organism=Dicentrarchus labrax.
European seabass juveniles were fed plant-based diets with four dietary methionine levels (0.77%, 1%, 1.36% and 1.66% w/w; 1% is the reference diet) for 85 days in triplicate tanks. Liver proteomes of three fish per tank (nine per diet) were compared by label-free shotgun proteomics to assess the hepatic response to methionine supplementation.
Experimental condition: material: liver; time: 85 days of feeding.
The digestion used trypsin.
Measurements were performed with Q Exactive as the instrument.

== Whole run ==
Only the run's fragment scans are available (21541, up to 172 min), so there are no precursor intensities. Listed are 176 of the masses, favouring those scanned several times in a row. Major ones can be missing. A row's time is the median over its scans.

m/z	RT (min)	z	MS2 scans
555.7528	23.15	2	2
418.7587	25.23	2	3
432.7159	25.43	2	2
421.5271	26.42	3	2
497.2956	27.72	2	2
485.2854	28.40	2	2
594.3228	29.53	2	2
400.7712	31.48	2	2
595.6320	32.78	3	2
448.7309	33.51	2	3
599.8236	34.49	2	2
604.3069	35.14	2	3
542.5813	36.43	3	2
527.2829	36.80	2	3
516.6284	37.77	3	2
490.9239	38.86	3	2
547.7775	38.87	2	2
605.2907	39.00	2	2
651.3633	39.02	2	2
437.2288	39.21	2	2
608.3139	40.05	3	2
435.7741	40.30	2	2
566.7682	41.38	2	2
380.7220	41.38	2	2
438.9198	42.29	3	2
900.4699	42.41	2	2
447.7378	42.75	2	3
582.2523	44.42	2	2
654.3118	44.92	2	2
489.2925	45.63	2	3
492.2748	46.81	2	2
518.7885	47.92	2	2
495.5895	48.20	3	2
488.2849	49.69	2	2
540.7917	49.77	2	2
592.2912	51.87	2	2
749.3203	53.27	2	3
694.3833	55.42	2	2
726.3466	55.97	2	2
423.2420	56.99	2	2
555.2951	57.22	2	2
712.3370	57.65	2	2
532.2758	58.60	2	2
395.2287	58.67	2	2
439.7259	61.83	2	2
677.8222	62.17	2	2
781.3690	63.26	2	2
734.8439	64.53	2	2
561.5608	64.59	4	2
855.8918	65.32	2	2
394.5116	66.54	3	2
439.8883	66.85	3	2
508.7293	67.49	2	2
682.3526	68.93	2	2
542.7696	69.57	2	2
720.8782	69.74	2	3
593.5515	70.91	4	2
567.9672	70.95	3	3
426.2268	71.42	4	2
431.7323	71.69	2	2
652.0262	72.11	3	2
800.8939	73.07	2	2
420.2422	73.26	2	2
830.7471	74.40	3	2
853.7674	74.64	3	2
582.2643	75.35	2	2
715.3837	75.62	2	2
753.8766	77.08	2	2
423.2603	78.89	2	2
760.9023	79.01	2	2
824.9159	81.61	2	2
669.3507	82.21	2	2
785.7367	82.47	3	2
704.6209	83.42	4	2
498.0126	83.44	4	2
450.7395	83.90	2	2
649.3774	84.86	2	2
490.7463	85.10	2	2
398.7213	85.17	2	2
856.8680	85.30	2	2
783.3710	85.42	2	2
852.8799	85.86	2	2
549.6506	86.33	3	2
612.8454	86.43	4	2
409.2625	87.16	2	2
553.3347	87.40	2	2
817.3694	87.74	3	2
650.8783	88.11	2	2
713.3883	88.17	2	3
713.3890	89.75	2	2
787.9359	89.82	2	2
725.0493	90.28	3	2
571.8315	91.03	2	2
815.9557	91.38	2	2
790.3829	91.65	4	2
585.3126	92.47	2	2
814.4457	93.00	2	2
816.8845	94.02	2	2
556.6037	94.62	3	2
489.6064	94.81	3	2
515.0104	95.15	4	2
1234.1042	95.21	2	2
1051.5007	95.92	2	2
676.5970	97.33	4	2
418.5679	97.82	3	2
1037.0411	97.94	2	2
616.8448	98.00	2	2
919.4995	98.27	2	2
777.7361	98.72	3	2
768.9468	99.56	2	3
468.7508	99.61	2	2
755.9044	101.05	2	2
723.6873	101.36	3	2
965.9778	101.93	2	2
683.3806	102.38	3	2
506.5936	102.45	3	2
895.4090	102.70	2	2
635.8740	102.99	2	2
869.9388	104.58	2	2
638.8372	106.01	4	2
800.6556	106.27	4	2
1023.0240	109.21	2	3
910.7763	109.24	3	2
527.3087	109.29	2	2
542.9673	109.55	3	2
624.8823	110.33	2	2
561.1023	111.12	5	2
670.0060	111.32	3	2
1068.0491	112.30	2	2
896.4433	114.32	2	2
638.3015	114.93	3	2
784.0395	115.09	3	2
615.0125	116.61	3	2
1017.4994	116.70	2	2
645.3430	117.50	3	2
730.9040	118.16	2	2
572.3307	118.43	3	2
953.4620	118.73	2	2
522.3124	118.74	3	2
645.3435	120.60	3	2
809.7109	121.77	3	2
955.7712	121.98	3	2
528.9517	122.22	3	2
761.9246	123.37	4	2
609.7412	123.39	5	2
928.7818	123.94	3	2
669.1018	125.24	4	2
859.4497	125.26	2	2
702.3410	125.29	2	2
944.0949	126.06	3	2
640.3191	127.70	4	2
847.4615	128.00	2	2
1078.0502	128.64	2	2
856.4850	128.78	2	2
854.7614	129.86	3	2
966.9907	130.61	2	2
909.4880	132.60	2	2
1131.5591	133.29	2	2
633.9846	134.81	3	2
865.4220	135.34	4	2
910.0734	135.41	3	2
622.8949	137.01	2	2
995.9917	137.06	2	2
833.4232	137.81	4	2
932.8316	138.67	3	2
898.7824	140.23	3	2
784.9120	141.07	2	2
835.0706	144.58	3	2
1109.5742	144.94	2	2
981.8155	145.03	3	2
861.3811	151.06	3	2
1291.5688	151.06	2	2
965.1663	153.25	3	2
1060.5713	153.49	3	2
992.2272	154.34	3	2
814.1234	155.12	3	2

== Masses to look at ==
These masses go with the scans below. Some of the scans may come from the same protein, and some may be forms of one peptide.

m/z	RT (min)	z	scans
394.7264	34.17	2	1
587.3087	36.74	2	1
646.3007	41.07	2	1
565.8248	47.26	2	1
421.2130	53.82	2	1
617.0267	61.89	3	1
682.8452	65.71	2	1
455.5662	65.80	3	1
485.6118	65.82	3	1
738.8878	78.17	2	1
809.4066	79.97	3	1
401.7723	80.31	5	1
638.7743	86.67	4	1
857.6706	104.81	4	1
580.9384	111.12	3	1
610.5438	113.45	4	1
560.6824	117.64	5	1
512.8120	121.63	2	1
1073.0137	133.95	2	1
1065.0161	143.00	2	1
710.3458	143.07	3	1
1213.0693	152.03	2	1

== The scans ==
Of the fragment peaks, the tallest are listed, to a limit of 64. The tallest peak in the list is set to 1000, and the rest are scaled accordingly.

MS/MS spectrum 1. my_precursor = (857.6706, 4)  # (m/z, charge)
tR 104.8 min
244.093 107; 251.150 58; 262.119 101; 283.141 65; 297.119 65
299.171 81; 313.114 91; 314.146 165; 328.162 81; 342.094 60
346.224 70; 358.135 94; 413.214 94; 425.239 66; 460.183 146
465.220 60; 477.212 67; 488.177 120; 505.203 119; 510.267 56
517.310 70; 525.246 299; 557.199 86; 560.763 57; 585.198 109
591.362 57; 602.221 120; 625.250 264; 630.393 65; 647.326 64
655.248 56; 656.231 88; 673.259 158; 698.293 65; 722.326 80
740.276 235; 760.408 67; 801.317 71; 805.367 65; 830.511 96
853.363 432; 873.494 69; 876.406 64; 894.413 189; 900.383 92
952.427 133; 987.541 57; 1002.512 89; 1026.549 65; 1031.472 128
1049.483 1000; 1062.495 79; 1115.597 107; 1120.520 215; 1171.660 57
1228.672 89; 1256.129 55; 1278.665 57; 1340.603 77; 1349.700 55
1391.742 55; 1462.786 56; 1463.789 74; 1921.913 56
Interpretation: no reliable match

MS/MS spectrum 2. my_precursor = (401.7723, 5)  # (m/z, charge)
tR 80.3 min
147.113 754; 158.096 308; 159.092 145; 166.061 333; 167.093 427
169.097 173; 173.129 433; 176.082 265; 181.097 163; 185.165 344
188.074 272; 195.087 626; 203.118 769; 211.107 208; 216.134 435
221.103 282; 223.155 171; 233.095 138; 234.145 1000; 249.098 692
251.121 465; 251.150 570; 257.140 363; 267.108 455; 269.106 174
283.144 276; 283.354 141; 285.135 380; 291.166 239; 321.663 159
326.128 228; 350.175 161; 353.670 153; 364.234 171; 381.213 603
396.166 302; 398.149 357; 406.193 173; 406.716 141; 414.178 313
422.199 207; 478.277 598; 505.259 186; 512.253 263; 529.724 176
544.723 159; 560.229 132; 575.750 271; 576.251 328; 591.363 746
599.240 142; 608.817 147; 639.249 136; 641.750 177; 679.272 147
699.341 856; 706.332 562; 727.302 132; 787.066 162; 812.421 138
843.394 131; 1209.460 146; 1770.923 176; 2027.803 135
Interpretation: FMEHFYC[Carbamidomethyl]FHGHMFSK, 99%
Protein: Hemopexin (Wap65, A1YTM9)
Annotation:
147.113: y1
216.134: y2-18
234.145: y2
251.121: a2
326.128: internal GHM
353.670: y6(2+)
381.213: y3
396.166: internal EHF-18
398.149: internal MEH
414.178: internal EHF
422.199: y7(2+)
512.253: y4
575.750: y9(2+)
576.251: y13(3+)
706.332: y6
843.394: y7

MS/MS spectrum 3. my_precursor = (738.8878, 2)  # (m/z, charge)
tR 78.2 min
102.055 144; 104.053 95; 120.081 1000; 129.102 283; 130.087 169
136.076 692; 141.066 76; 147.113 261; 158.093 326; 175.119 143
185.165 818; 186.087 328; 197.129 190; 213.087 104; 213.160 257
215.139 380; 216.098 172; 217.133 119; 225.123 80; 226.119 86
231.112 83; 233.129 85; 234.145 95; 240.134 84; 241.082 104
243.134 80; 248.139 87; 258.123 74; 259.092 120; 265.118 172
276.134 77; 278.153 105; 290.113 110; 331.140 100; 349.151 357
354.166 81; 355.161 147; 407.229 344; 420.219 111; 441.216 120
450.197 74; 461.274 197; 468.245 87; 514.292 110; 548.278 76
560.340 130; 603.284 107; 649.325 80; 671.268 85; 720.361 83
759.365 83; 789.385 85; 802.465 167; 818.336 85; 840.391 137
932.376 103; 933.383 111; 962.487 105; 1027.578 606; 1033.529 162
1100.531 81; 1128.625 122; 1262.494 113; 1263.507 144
Interpretation: NAYTPQEIVGGISK, 99%
Protein: N-acetylgalactosamine-6-sulfatase (A0A8C4IAJ3)
Annotation:
102.055: E immonium
129.102: y1-18
130.087: y1-17
136.076: Y immonium
147.113: y1
158.093: a2
186.087: b2
234.145: y2
331.140: b3-18
349.151: b3
355.161: internal PQE
450.197: b4
461.274: y5
468.245: internal PQEI
514.292: y10(2+)
560.340: y6
802.465: y8
1027.578: y10
1128.625: y11
Likely co-fragmented peptide: LVDSQNFDDYMK, 2+, precursor 737.83. Ions: b2 213.160, y2 278.153, y3 441.216, y5 671.268, y6 818.336, y7 932.376, y10 1262.494

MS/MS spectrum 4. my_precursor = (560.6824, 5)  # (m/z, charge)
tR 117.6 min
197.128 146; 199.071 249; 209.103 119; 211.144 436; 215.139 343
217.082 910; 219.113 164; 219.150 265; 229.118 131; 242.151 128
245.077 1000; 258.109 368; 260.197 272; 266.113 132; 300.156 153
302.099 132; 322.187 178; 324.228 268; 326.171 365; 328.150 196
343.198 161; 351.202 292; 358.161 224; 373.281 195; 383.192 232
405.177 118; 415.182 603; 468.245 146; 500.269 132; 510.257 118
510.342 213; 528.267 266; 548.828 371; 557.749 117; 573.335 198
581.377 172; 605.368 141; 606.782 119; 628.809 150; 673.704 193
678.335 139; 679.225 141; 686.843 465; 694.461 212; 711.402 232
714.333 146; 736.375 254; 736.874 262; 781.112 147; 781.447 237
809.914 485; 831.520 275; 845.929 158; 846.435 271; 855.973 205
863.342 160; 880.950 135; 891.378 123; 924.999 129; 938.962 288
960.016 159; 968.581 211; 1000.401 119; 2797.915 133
Interpretation: DELGIEGPIDAAFVC[Carbamidomethyl]EDHHIAHLIK, 99%
Protein: Hemopexin (Wap65, A1YTM9)
Annotation:
209.103: internal AH
211.144: internal PI
217.082: a2
219.113: internal AF
229.118: internal ID
245.077: b2
258.109: internal DAA
260.197: y2
300.156: internal ELG
322.187: internal HIA
326.171: internal PID
358.161: b3
373.281: y3
383.192: internal GPID
405.177: internal DAAF
415.182: b4
468.245: internal PIDAA
500.269: a5
510.257: b5-18
510.342: y4
528.267: b5
581.377: y5
678.335: y11-17(2+)
686.843: y11(2+)
694.461: y6
714.333: b7
736.375: y12(2+)
736.874: y12(2+) 13C
809.914: y13(2+)
831.520: y7
880.950: y15(2+)
968.581: y8

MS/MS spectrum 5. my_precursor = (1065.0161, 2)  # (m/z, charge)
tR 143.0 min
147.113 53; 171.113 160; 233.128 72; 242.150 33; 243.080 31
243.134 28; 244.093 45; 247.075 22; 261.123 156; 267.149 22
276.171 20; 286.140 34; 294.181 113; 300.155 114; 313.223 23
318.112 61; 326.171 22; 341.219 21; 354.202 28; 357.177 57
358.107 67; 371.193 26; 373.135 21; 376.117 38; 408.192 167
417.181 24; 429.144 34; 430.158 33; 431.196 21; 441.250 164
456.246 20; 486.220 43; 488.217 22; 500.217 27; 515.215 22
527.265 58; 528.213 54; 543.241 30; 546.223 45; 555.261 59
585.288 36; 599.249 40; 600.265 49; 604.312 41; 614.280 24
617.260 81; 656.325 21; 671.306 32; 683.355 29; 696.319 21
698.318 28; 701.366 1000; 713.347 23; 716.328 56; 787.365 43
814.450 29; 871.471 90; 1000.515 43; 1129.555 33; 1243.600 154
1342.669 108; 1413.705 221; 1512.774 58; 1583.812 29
Interpretation: GLEMDAVAVNEEGIPYFFK, 99%
Protein: Hemopexin (Wap65, A1YTM9)
Annotation:
147.113: y1
171.113: b2
233.128: internal PY-28
242.150: internal AVA
243.134: internal LE
244.093: internal NE
247.075: internal MD
261.123: internal PY
276.171: y2-18
286.140: internal DAV
294.181: y2
300.155: b3
318.112: internal MDA
341.219: internal AVAV
357.177: internal DAVA
358.107: internal EMD-18
373.135: internal NEE
376.117: internal EMD
408.192: internal PYF
417.181: internal MDAV
430.158: internal NEEG
431.196: b4
441.250: y3
528.213: b5-18
546.223: b5
555.261: internal PYFF
599.249: b6-18
604.312: y4
617.260: b6
698.318: b7-18
701.366: y5
716.328: b7
787.365: b8
814.450: y6
871.471: y7
1000.515: y8
1129.555: y9
1243.600: y10
1342.669: y11
1413.705: y12
1512.774: y13
1583.812: y14

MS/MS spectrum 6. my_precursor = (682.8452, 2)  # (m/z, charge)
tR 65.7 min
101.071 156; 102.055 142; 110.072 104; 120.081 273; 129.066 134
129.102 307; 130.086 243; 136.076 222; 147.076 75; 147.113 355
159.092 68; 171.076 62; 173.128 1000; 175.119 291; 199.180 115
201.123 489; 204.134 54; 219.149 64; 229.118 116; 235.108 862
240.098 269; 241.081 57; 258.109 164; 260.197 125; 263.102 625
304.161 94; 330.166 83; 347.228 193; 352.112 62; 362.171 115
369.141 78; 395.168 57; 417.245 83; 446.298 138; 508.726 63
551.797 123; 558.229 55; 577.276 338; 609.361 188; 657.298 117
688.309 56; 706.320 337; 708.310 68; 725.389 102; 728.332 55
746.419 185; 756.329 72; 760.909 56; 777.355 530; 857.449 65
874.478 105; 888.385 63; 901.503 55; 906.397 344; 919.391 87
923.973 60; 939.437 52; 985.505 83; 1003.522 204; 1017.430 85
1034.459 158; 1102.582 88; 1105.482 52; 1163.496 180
Interpretation: DFVEQHYVSLK, 99%
Protein: NADH dehydrogenase [ubiquinone] 1 alpha subcomplex subunit 2 (ndufa2, A0A8P4GIL4)
Annotation:
101.071: Q immonium
102.055: E immonium
110.072: H immonium
120.081: F immonium
129.102: y1-18
130.086: y1-17
136.076: Y immonium
147.113: y1
235.108: a2
260.197: y2
263.102: b2
347.228: y3
362.171: b3
395.168: internal EQH
446.298: y4
551.797: y9(2+)
558.229: internal EQHY
609.361: y5
728.332: a6
746.419: y6
756.329: b6
857.449: y7-17
874.478: y7
919.391: b7
985.505: y8-18
1003.522: y8
1102.582: y9
Likely co-fragmented peptide: SLEQEAEC[Carbamidomethyl]LER, 2+, precursor 682.31. Ions: y1 175.119, b2 201.123, y2 304.161, b3 330.166, y3 417.245, y4 577.276, y5 706.320, y6 777.355, y7 906.397, y8 1034.459, y9 1163.496

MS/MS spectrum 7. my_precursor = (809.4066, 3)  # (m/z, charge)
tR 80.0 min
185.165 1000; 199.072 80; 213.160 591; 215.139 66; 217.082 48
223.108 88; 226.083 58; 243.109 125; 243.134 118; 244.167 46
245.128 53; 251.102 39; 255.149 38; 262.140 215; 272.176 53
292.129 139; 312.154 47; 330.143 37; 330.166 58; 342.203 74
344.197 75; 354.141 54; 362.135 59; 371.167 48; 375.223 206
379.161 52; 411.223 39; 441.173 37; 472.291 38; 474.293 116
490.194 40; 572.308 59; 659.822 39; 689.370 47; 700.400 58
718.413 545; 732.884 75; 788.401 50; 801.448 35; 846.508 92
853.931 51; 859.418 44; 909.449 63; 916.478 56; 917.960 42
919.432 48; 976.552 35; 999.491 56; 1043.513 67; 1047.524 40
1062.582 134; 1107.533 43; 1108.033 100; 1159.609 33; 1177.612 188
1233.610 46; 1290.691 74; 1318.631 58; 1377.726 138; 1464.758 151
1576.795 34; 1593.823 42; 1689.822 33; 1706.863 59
Interpretation: VLESYQNQSSLDSEKPFVLDK, 99%
Protein: 3-hydroxyisobutyryl-CoA hydrolase (A0A8P4GEC5)
Annotation:
185.165: a2
199.072: internal ES-18
213.160: b2
215.139: internal LE-28
217.082: internal ES
223.108: internal SY-28
243.109: internal QN
243.134: internal LE
245.128: internal PF
251.102: internal SY
262.140: y2
292.129: internal YQ
312.154: internal LES-18
330.143: internal NQS
330.166: internal LES
342.203: b3
344.197: internal PFV
371.167: internal QNQ
375.223: y3
379.161: internal SYQ
411.223: b4-18
472.291: internal KPFV
474.293: y4
572.308: internal PFVLD
689.370: y12(2+)
700.400: y6-18
718.413: y6
732.884: y13(2+)
788.401: y14-17(2+)
846.508: y7
853.931: y15(2+)
909.449: y16-17(2+)
917.960: y16(2+)
999.491: y17(2+)
1062.582: y9
1107.533: y19(2+)
1108.033: y19(2+) 13C
1159.609: y10-18
1177.612: y10
1290.691: y11
1377.726: y12
1464.758: y13
1689.822: y15-17
1706.863: y15

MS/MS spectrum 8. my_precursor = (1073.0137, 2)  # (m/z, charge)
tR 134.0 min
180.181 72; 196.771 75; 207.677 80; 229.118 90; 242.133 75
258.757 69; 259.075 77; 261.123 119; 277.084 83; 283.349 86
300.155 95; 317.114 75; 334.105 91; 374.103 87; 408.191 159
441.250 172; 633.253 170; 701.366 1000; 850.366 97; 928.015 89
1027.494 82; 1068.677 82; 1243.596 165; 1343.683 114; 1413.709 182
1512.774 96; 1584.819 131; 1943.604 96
Relative to scan 5, the neutral mass is about 16.00 Da heavier. Recurring here: that scan's b3, y3, y5, y10, y12 and y13. Shifted by that mass: scan 5's b6 to 633.253.
Interpretation: GLEM[Oxidation]DAVAVNEEGIPYFFK, 90%
Protein: Hemopexin (Wap65, A1YTM9)
Annotation:
259.075: internal EM[Oxidation]-18
261.123: internal PY
277.084: internal EM[Oxidation]
300.155: b3
334.105: internal M[Oxidation]DA
408.191: internal PYF
441.250: y3
633.253: b6
701.366: y5
1243.596: y10
1413.709: y12
1512.774: y13

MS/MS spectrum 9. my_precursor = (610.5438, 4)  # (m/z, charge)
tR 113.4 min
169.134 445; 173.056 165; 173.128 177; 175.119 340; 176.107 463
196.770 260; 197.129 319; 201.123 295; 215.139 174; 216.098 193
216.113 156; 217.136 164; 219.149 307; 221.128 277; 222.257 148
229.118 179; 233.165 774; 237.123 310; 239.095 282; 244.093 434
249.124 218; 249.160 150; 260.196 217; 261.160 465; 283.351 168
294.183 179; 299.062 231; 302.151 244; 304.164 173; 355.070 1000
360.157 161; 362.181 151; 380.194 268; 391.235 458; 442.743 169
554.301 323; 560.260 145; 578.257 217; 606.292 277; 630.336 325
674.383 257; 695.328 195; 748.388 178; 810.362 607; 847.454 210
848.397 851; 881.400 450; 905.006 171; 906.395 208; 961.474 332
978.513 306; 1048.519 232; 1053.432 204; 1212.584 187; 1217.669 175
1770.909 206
Interpretation: ELHSEVDAVFTYEDHLYMIK, 90%
Protein: Hemopexin (Wap65, A1YTM9)
Annotation:
215.139: a2
260.196: y2
362.181: b3-18
380.194: b3
391.235: y3
554.301: y4
578.257: b5-18
606.292: y9(2+)
695.328: b6
810.362: b7
881.400: b8
1048.519: y8

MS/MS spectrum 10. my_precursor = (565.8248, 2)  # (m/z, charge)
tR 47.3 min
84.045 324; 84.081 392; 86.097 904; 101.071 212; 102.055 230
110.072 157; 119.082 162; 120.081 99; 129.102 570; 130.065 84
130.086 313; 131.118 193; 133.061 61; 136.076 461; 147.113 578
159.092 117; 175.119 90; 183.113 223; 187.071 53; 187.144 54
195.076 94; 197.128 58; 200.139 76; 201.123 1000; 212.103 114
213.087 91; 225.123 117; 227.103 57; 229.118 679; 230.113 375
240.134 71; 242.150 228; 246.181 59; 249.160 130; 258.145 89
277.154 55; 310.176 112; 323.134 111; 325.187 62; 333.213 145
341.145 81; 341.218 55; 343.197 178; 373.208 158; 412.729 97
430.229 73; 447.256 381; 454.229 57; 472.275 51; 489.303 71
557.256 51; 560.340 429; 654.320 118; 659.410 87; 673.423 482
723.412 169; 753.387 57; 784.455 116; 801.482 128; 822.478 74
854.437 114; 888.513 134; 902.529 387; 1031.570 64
Interpretation: VETQLINSVK, 99%
Protein: Collagen type VI alpha 3 chain (A0A8C4H2E7)
Annotation:
84.045: E-18 immonium
84.081: K-17 immonium
86.097: L/I immonium
101.071: Q immonium
102.055: E immonium
129.102: y1-18
130.086: y1-17
147.113: y1
201.123: a2
212.103: internal TQ-18
229.118: b2
230.113: internal TQ
242.150: internal QL
246.181: y2
325.187: internal TQL-18
333.213: y3
341.218: internal LIN
343.197: internal TQL
430.229: y4-17
447.256: y4
560.340: y5
673.423: y6
784.455: y7-17
801.482: y7
902.529: y8
1031.570: y9

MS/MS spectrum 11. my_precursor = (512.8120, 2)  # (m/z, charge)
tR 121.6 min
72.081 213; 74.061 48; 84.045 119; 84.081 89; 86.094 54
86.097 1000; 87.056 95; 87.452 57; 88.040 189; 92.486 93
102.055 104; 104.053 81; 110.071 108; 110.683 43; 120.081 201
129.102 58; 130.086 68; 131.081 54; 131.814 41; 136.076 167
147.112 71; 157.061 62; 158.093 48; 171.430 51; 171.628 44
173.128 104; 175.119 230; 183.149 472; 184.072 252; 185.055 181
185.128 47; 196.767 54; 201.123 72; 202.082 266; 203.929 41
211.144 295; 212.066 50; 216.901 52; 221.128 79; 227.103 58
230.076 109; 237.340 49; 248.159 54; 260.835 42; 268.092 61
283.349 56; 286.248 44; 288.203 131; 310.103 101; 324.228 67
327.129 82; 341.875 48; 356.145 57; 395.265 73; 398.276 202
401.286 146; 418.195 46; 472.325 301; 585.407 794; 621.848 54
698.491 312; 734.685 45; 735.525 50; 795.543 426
Interpretation: NDPLLALLR, 99%
Protein: NADH dehydrogenase [ubiquinone] 1 alpha subcomplex assembly factor 4 (A0A8P4G9C2)
Annotation:
86.097: L/I immonium
87.056: a1
88.040: D immonium
158.093: y1-17
175.119: y1
183.149: internal PL-28
185.128: internal LA
202.082: a2
211.144: internal PL
212.066: b2-18
230.076: b2
288.203: y2
310.103: b3-17
324.228: internal PLL
327.129: b3
395.265: internal PLLA
398.276: y7(2+)
401.286: y3
472.325: y4
585.407: y5
698.491: y6
795.543: y7

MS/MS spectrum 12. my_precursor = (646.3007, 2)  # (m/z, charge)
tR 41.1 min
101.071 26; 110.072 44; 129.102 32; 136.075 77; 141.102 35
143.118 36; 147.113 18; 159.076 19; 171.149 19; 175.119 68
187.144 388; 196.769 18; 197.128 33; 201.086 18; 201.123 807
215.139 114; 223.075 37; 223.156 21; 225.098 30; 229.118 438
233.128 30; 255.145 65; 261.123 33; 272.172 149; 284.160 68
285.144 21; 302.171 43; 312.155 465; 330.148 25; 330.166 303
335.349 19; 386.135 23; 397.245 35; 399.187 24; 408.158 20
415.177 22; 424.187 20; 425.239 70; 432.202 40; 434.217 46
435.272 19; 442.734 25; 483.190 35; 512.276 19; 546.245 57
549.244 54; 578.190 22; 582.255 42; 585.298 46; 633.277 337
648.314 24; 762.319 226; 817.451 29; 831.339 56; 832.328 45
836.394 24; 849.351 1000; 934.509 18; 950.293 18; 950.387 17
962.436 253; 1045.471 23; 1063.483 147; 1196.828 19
Interpretation: DITISESNC[Carbamidomethyl]PR, 99%
Protein: Collagen type VI alpha 3 chain (A0A8C4H2E7)
Annotation:
175.119: y1
187.144: internal IT-28
197.128: internal IT-18
201.123: a2
215.139: internal IT
229.118: b2
255.145: y2-17
272.172: y2
302.171: a3
312.155: b3-18
330.166: b3
415.177: y3-17
425.239: b4-18
432.202: y3
512.276: b5-18
546.245: y4
633.277: y5
762.319: y6
831.339: y7-18
832.328: y7-17
849.351: y7
962.436: y8
1045.471: y9-18
1063.483: y9

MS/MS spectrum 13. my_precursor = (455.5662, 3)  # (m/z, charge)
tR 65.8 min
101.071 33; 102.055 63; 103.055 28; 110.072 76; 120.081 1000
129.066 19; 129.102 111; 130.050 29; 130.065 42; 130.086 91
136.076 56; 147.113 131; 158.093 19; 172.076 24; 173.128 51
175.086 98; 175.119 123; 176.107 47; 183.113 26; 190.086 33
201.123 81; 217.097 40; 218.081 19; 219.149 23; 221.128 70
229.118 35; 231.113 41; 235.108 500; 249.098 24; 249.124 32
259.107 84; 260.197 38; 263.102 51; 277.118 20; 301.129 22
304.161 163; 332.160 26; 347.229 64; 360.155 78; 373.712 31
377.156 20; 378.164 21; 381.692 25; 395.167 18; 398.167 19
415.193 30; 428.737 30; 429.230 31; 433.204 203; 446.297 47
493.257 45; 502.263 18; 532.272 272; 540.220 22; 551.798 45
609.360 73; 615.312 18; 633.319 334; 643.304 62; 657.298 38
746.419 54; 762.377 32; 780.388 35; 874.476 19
Same neutral mass as scan 6, at another charge and at about the same time. Shared peaks include scan 6's y1, y2, y3, y4, y5, y6, y7 and y9(2+).
Interpretation: DFVEQHYVSLK, 99%
Protein: NADH dehydrogenase [ubiquinone] 1 alpha subcomplex subunit 2 (ndufa2, A0A8P4GIL4)
Annotation:
101.071: Q immonium
102.055: E immonium
110.072: H immonium
120.081: F immonium
129.102: y1-18
130.086: y1-17
136.076: Y immonium
147.113: y1
173.128: internal SL-28
183.113: internal SL-18
201.123: internal SL
229.118: internal VE
235.108: a2
260.197: y2
263.102: b2
301.129: internal HY
347.229: y3
373.712: y6(2+)
377.156: internal EQH-18
395.167: internal EQH
428.737: y7-18(2+)
429.230: y7-17(2+)
446.297: y4
493.257: y8-18(2+)
502.263: y8(2+)
551.798: y9(2+)
609.360: y5
746.419: y6
874.476: y7

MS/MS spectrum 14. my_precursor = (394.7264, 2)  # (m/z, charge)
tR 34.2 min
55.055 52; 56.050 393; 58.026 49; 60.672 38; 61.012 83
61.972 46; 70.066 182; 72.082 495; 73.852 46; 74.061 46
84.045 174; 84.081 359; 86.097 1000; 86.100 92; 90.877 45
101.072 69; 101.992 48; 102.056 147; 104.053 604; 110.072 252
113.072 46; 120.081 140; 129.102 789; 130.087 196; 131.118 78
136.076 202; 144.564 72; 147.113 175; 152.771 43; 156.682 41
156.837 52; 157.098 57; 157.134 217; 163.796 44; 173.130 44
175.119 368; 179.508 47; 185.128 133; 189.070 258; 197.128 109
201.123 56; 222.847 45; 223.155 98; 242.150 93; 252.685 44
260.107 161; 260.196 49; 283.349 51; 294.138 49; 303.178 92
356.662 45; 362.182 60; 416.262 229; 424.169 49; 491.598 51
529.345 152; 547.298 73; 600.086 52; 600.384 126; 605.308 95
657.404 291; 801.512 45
Interpretation: MGAILQR, 99%
Protein: Collagen type VI alpha 3 chain (A0A8C4H2E7)
Annotation:
84.045: Q-17 immonium
86.097: L/I immonium
101.072: Q immonium
104.053: M immonium
175.119: y1
189.070: b2
242.150: internal GAI
260.107: b3
303.178: y2
416.262: y3
529.345: y4
600.384: y5
657.404: y6

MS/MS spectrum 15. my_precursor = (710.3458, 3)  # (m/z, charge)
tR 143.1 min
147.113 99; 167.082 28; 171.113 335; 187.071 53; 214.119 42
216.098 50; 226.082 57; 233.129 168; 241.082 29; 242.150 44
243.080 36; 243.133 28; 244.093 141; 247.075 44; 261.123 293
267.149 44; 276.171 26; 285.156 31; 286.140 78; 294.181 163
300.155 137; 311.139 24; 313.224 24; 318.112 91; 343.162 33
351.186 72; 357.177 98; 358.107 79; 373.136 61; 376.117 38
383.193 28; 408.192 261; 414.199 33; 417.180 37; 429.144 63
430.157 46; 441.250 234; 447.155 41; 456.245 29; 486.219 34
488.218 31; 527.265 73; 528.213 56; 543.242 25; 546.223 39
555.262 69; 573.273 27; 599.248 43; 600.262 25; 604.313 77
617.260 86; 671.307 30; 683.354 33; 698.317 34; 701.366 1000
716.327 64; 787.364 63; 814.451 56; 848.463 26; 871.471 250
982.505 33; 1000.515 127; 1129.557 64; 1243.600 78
Same neutral mass as scan 5, in a different charge state and at about the same time. Recurring here: that scan's y3, y4, y5, y6, y7, y8, y9 and y10.
Interpretation: GLEMDAVAVNEEGIPYFFK, 99%
Protein: Hemopexin (Wap65, A1YTM9)
Annotation:
147.113: y1
171.113: b2
187.071: internal DA
214.119: internal VN
216.098: internal NE-28
226.082: internal NE-18
233.129: internal PY-28
242.150: internal AVA
243.133: internal LE
244.093: internal NE
247.075: internal MD
261.123: internal PY
276.171: y2-18
285.156: internal AVN
286.140: internal DAV
294.181: y2
300.155: b3
311.139: internal YF
318.112: internal MDA
343.162: internal VNE
351.186: y5(2+)
357.177: internal DAVA
358.107: internal EMD-18
373.136: internal NEE
376.117: internal EMD
408.192: internal PYF
414.199: internal AVNE
417.180: internal MDAV
430.157: internal NEEG
441.250: y3
447.155: internal EMDA
528.213: b5-18
546.223: b5
555.262: internal PYFF
599.248: b6-18
604.313: y4
617.260: b6
698.317: b7-18
701.366: y5
716.327: b7
787.364: b8
814.451: y6
871.471: y7
982.505: y8-18
1000.515: y8
1129.557: y9
1243.600: y10

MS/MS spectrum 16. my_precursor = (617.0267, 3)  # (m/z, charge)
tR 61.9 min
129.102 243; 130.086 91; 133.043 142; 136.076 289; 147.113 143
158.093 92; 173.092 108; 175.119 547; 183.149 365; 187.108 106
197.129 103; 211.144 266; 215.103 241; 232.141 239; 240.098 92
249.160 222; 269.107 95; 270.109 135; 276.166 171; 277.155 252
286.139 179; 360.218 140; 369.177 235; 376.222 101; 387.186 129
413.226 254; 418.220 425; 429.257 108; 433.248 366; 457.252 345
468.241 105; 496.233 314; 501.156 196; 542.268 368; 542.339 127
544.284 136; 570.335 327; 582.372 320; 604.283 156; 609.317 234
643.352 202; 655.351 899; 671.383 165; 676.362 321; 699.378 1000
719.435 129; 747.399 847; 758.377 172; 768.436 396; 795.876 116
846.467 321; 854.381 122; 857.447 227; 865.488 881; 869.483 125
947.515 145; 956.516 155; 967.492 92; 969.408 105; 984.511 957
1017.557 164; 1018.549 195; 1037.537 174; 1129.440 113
Interpretation: RALLQHIEGLQTLQTK, 90%
Protein: Collagen type VI alpha 3 chain (A0A8C4H2E7)
Annotation:
129.102: y1-18
130.086: y1-17
147.113: y1
360.218: b6(2+)
376.222: y3
582.372: b5
719.435: b6
1017.557: y9
Likely co-fragmented peptide: VDATVATELASR, 2+, precursor 616.83. Ions: y1 175.119, b2 215.103, b3 286.139, b4 387.186, y6 676.362, y7 747.399, y8 846.467, y9 947.515, y10 1018.549

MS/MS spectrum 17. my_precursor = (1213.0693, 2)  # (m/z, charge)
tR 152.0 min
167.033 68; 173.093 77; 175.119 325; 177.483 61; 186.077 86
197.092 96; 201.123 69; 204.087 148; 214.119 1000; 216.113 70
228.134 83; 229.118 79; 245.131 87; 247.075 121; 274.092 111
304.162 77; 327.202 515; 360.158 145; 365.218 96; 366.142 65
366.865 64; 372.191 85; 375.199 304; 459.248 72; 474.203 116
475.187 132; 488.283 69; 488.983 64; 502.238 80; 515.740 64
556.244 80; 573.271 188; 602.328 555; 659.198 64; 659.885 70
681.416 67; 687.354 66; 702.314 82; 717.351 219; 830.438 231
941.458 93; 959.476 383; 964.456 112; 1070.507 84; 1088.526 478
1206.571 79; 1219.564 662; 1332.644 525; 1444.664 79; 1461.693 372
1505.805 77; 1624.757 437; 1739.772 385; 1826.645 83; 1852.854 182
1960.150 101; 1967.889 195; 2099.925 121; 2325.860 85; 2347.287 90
Interpretation: VNIMDLDYELMEELDNIAER, 99%
Protein: Collagen type VI alpha 3 chain (A0A8C4H2E7)
Annotation:
175.119: y1
197.092: b2-17
201.123: internal DL-28
214.119: b2
228.134: internal NI
229.118: internal DL
245.131: internal IM
247.075: internal MD
304.162: y2
327.202: b3
360.158: internal IMD
375.199: y3
474.203: internal NIMD
475.187: internal MDLD
488.283: y4
556.244: b5-17
573.271: b5
602.328: y5
717.351: y6
830.438: y7
941.458: y8-18
959.476: y8
964.456: b8
1070.507: y9-18
1088.526: y9
1206.571: b10
1219.564: y10
1332.644: y11
1444.664: y12-17
1461.693: y12
1624.757: y13
1739.772: y14
1852.854: y15
1967.889: y16

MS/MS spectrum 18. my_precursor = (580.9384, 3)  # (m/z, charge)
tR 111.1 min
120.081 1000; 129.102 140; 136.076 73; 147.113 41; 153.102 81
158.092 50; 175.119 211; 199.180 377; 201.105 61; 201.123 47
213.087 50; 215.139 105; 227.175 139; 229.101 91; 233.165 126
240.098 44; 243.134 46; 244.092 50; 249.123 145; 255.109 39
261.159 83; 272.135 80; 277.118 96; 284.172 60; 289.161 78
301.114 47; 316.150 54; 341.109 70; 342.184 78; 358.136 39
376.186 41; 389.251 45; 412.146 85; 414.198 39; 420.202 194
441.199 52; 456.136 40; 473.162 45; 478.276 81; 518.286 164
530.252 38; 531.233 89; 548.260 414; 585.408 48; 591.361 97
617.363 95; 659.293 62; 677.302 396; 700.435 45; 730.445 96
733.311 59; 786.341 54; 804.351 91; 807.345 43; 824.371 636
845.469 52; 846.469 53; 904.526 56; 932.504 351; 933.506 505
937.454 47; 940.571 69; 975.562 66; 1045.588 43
Interpretation: unidentified

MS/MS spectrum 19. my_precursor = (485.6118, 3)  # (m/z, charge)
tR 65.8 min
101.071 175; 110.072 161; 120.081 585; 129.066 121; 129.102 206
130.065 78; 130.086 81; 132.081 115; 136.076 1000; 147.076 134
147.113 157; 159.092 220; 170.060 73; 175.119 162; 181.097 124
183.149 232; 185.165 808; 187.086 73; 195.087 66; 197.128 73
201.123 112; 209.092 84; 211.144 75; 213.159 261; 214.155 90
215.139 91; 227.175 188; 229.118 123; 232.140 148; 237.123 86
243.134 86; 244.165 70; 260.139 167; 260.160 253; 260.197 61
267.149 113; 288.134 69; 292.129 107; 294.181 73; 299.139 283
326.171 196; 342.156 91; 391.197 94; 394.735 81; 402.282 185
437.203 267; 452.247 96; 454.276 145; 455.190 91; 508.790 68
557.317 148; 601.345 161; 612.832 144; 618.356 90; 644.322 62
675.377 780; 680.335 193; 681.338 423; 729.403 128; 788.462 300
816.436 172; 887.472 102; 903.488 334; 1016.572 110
Interpretation: VIEPLDIGTDKVR, 99%
Protein: Collagen type VI alpha 3 chain (A0A8C4H2E7)
Annotation:
175.119: y1
185.165: a2
213.159: b2
326.171: internal PLD
394.735: y7(2+)
402.282: y3
452.247: y8(2+)
508.790: y9(2+)
557.317: y10(2+)
612.832: y11-18(2+)
618.356: y5
675.377: y6
788.462: y7
903.488: y8
1016.572: y9

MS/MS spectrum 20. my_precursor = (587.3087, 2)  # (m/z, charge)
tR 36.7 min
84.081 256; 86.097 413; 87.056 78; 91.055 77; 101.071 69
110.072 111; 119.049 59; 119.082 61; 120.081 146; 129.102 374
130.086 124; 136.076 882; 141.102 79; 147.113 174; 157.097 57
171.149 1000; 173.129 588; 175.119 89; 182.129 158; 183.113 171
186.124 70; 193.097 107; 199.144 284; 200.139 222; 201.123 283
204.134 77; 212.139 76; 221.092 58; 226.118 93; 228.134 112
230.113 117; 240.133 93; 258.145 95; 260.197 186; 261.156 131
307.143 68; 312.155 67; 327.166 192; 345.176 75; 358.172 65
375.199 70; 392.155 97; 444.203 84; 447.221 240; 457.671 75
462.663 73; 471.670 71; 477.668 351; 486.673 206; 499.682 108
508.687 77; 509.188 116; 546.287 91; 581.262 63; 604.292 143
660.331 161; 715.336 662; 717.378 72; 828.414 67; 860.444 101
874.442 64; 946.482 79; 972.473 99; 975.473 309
Interpretation: VVDSLNVGENK, 99%
Protein: Collagen type VI alpha 3 chain (A0A8C4H2E7)
Annotation:
84.081: K-17 immonium
86.097: L/I immonium
87.056: N immonium
129.102: y1-18
130.086: y1-17
147.113: y1
171.149: a2
199.144: b2
261.156: y2
447.221: y4
546.287: y5
660.331: y6
860.444: y8
975.473: y9

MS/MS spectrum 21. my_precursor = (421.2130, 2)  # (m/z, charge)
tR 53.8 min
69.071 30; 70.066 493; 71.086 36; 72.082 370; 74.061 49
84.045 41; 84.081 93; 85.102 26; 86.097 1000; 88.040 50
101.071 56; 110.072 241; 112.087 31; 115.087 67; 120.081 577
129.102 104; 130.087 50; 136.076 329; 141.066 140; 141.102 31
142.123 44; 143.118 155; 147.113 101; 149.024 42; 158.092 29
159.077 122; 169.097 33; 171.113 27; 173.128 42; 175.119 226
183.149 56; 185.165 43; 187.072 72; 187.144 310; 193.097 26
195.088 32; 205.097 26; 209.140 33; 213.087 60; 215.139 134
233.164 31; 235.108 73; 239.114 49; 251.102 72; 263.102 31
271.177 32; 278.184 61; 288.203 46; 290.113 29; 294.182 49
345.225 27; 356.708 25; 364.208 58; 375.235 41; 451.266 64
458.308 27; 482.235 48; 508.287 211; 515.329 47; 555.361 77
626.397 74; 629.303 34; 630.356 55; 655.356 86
Interpretation: ADFGYIR, 99%
Protein: Collagen type VI alpha 3 chain (A0A8C4H2E7)
Annotation:
86.097: L/I immonium
88.040: D immonium
112.087: R-17 immonium
120.081: F immonium
136.076: Y immonium
158.092: y1-17
159.077: a2
175.119: y1
187.072: b2
205.097: internal FG
235.108: internal DF-28
263.102: internal DF
271.177: y2-17
288.203: y2
451.266: y3
508.287: y4
655.356: y5

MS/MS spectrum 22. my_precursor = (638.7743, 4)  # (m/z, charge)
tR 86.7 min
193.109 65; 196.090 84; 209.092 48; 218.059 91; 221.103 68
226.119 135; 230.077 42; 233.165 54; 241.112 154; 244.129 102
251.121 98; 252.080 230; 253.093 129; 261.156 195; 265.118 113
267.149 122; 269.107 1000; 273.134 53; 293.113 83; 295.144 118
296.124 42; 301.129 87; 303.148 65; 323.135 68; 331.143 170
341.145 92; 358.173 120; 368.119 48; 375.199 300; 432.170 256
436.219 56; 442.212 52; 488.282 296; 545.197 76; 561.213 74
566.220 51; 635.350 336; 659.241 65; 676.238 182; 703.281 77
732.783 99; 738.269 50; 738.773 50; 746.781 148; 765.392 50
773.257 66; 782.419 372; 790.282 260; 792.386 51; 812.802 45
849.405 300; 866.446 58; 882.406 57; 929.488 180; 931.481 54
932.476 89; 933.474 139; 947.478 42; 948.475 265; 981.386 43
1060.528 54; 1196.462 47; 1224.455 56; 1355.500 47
Interpretation: MHYEDNPTDHDHMFFFLNNK, 99%
Protein: Hemopexin (Wap65, A1YTM9)
Annotation:
230.077: internal DN
241.112: a2
244.129: y2-17
253.093: internal DH
261.156: y2
265.118: internal YE-28
267.149: internal FF-28
269.107: b2
273.134: internal HY-28
293.113: internal YE
295.144: internal FF
301.129: internal HY
358.173: y3-17
368.119: internal DHD
375.199: y3
432.170: b3
442.212: internal FFF
488.282: y4
545.197: internal HYED
561.213: b4
566.220: internal PTDHD
635.350: y5
676.238: b5
703.281: internal PTDHDH
738.269: b12-17(2+)
738.773: b12-17(2+) 13C
746.781: b12(2+)
765.392: y6-17
773.257: b6-17
782.419: y6
790.282: b6
929.488: y7
1060.528: y8
1355.500: b11

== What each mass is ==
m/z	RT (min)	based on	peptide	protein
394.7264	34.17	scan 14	MGAILQR	Collagen type VI alpha 3 chain (A0A8C4H2E7)
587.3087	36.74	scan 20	VVDSLNVGENK	Collagen type VI alpha 3 chain (A0A8C4H2E7)
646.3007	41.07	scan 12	DITISESNC[Carbamidomethyl]PR	Collagen type VI alpha 3 chain (A0A8C4H2E7)
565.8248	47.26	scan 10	VETQLINSVK	Collagen type VI alpha 3 chain (A0A8C4H2E7)
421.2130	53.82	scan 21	ADFGYIR	Collagen type VI alpha 3 chain (A0A8C4H2E7)
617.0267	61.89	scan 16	RALLQHIEGLQTLQTK	Collagen type VI alpha 3 chain (A0A8C4H2E7)
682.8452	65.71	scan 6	DFVEQHYVSLK	ndufa2
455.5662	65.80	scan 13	DFVEQHYVSLK	ndufa2
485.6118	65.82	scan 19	VIEPLDIGTDKVR	Collagen type VI alpha 3 chain (A0A8C4H2E7)
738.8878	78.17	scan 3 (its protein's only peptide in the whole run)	NAYTPQEIVGGISK	N-acetylgalactosamine-6-sulfatase (A0A8C4IAJ3) (rests on one peptide)
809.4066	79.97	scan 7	VLESYQNQSSLDSEKPFVLDK	3-hydroxyisobutyryl-CoA hydrolase (A0A8P4GEC5)
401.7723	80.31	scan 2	FMEHFYC[Carbamidomethyl]FHGHMFSK	Wap65
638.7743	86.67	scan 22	MHYEDNPTDHDHMFFFLNNK	Wap65
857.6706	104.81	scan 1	unknown	-
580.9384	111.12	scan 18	unknown	-
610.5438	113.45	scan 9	ELHSEVDAVFTYEDHLYMIK	Wap65
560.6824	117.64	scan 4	DELGIEGPIDAAFVC[Carbamidomethyl]EDHHIAHLIK	Wap65
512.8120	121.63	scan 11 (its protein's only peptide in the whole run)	NDPLLALLR	NADH dehydrogenase [ubiquinone] 1 alpha subcomplex assembly factor 4 (A0A8P4G9C2) (rests on one peptide)
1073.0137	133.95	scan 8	GLEM[Oxidation]DAVAVNEEGIPYFFK	Wap65
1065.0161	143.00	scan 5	GLEMDAVAVNEEGIPYFFK	Wap65
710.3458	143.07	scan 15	GLEMDAVAVNEEGIPYFFK	Wap65
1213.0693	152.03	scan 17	VNIMDLDYELMEELDNIAER	Collagen type VI alpha 3 chain (A0A8C4H2E7)

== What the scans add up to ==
- Scans 2, 4, 5, 8, 9, 15 and 22: 5 peptides of Hemopexin (Wap65, A1YTM9). These scans cover residues 33-51, 88-107, 186-200, 283-302 and 327-351 of its 427 residues.
- Scans 10, 12, 14, 16, 17, 19, 20 and 21: 8 peptides of Collagen type VI alpha 3 chain (A0A8C4H2E7). These scans cover residues 652-658, 664-676, 862-872, 1213-1222, 1672-1678, 1818-1837, 2241-2251 and 2277-2292 of its 2961 residues.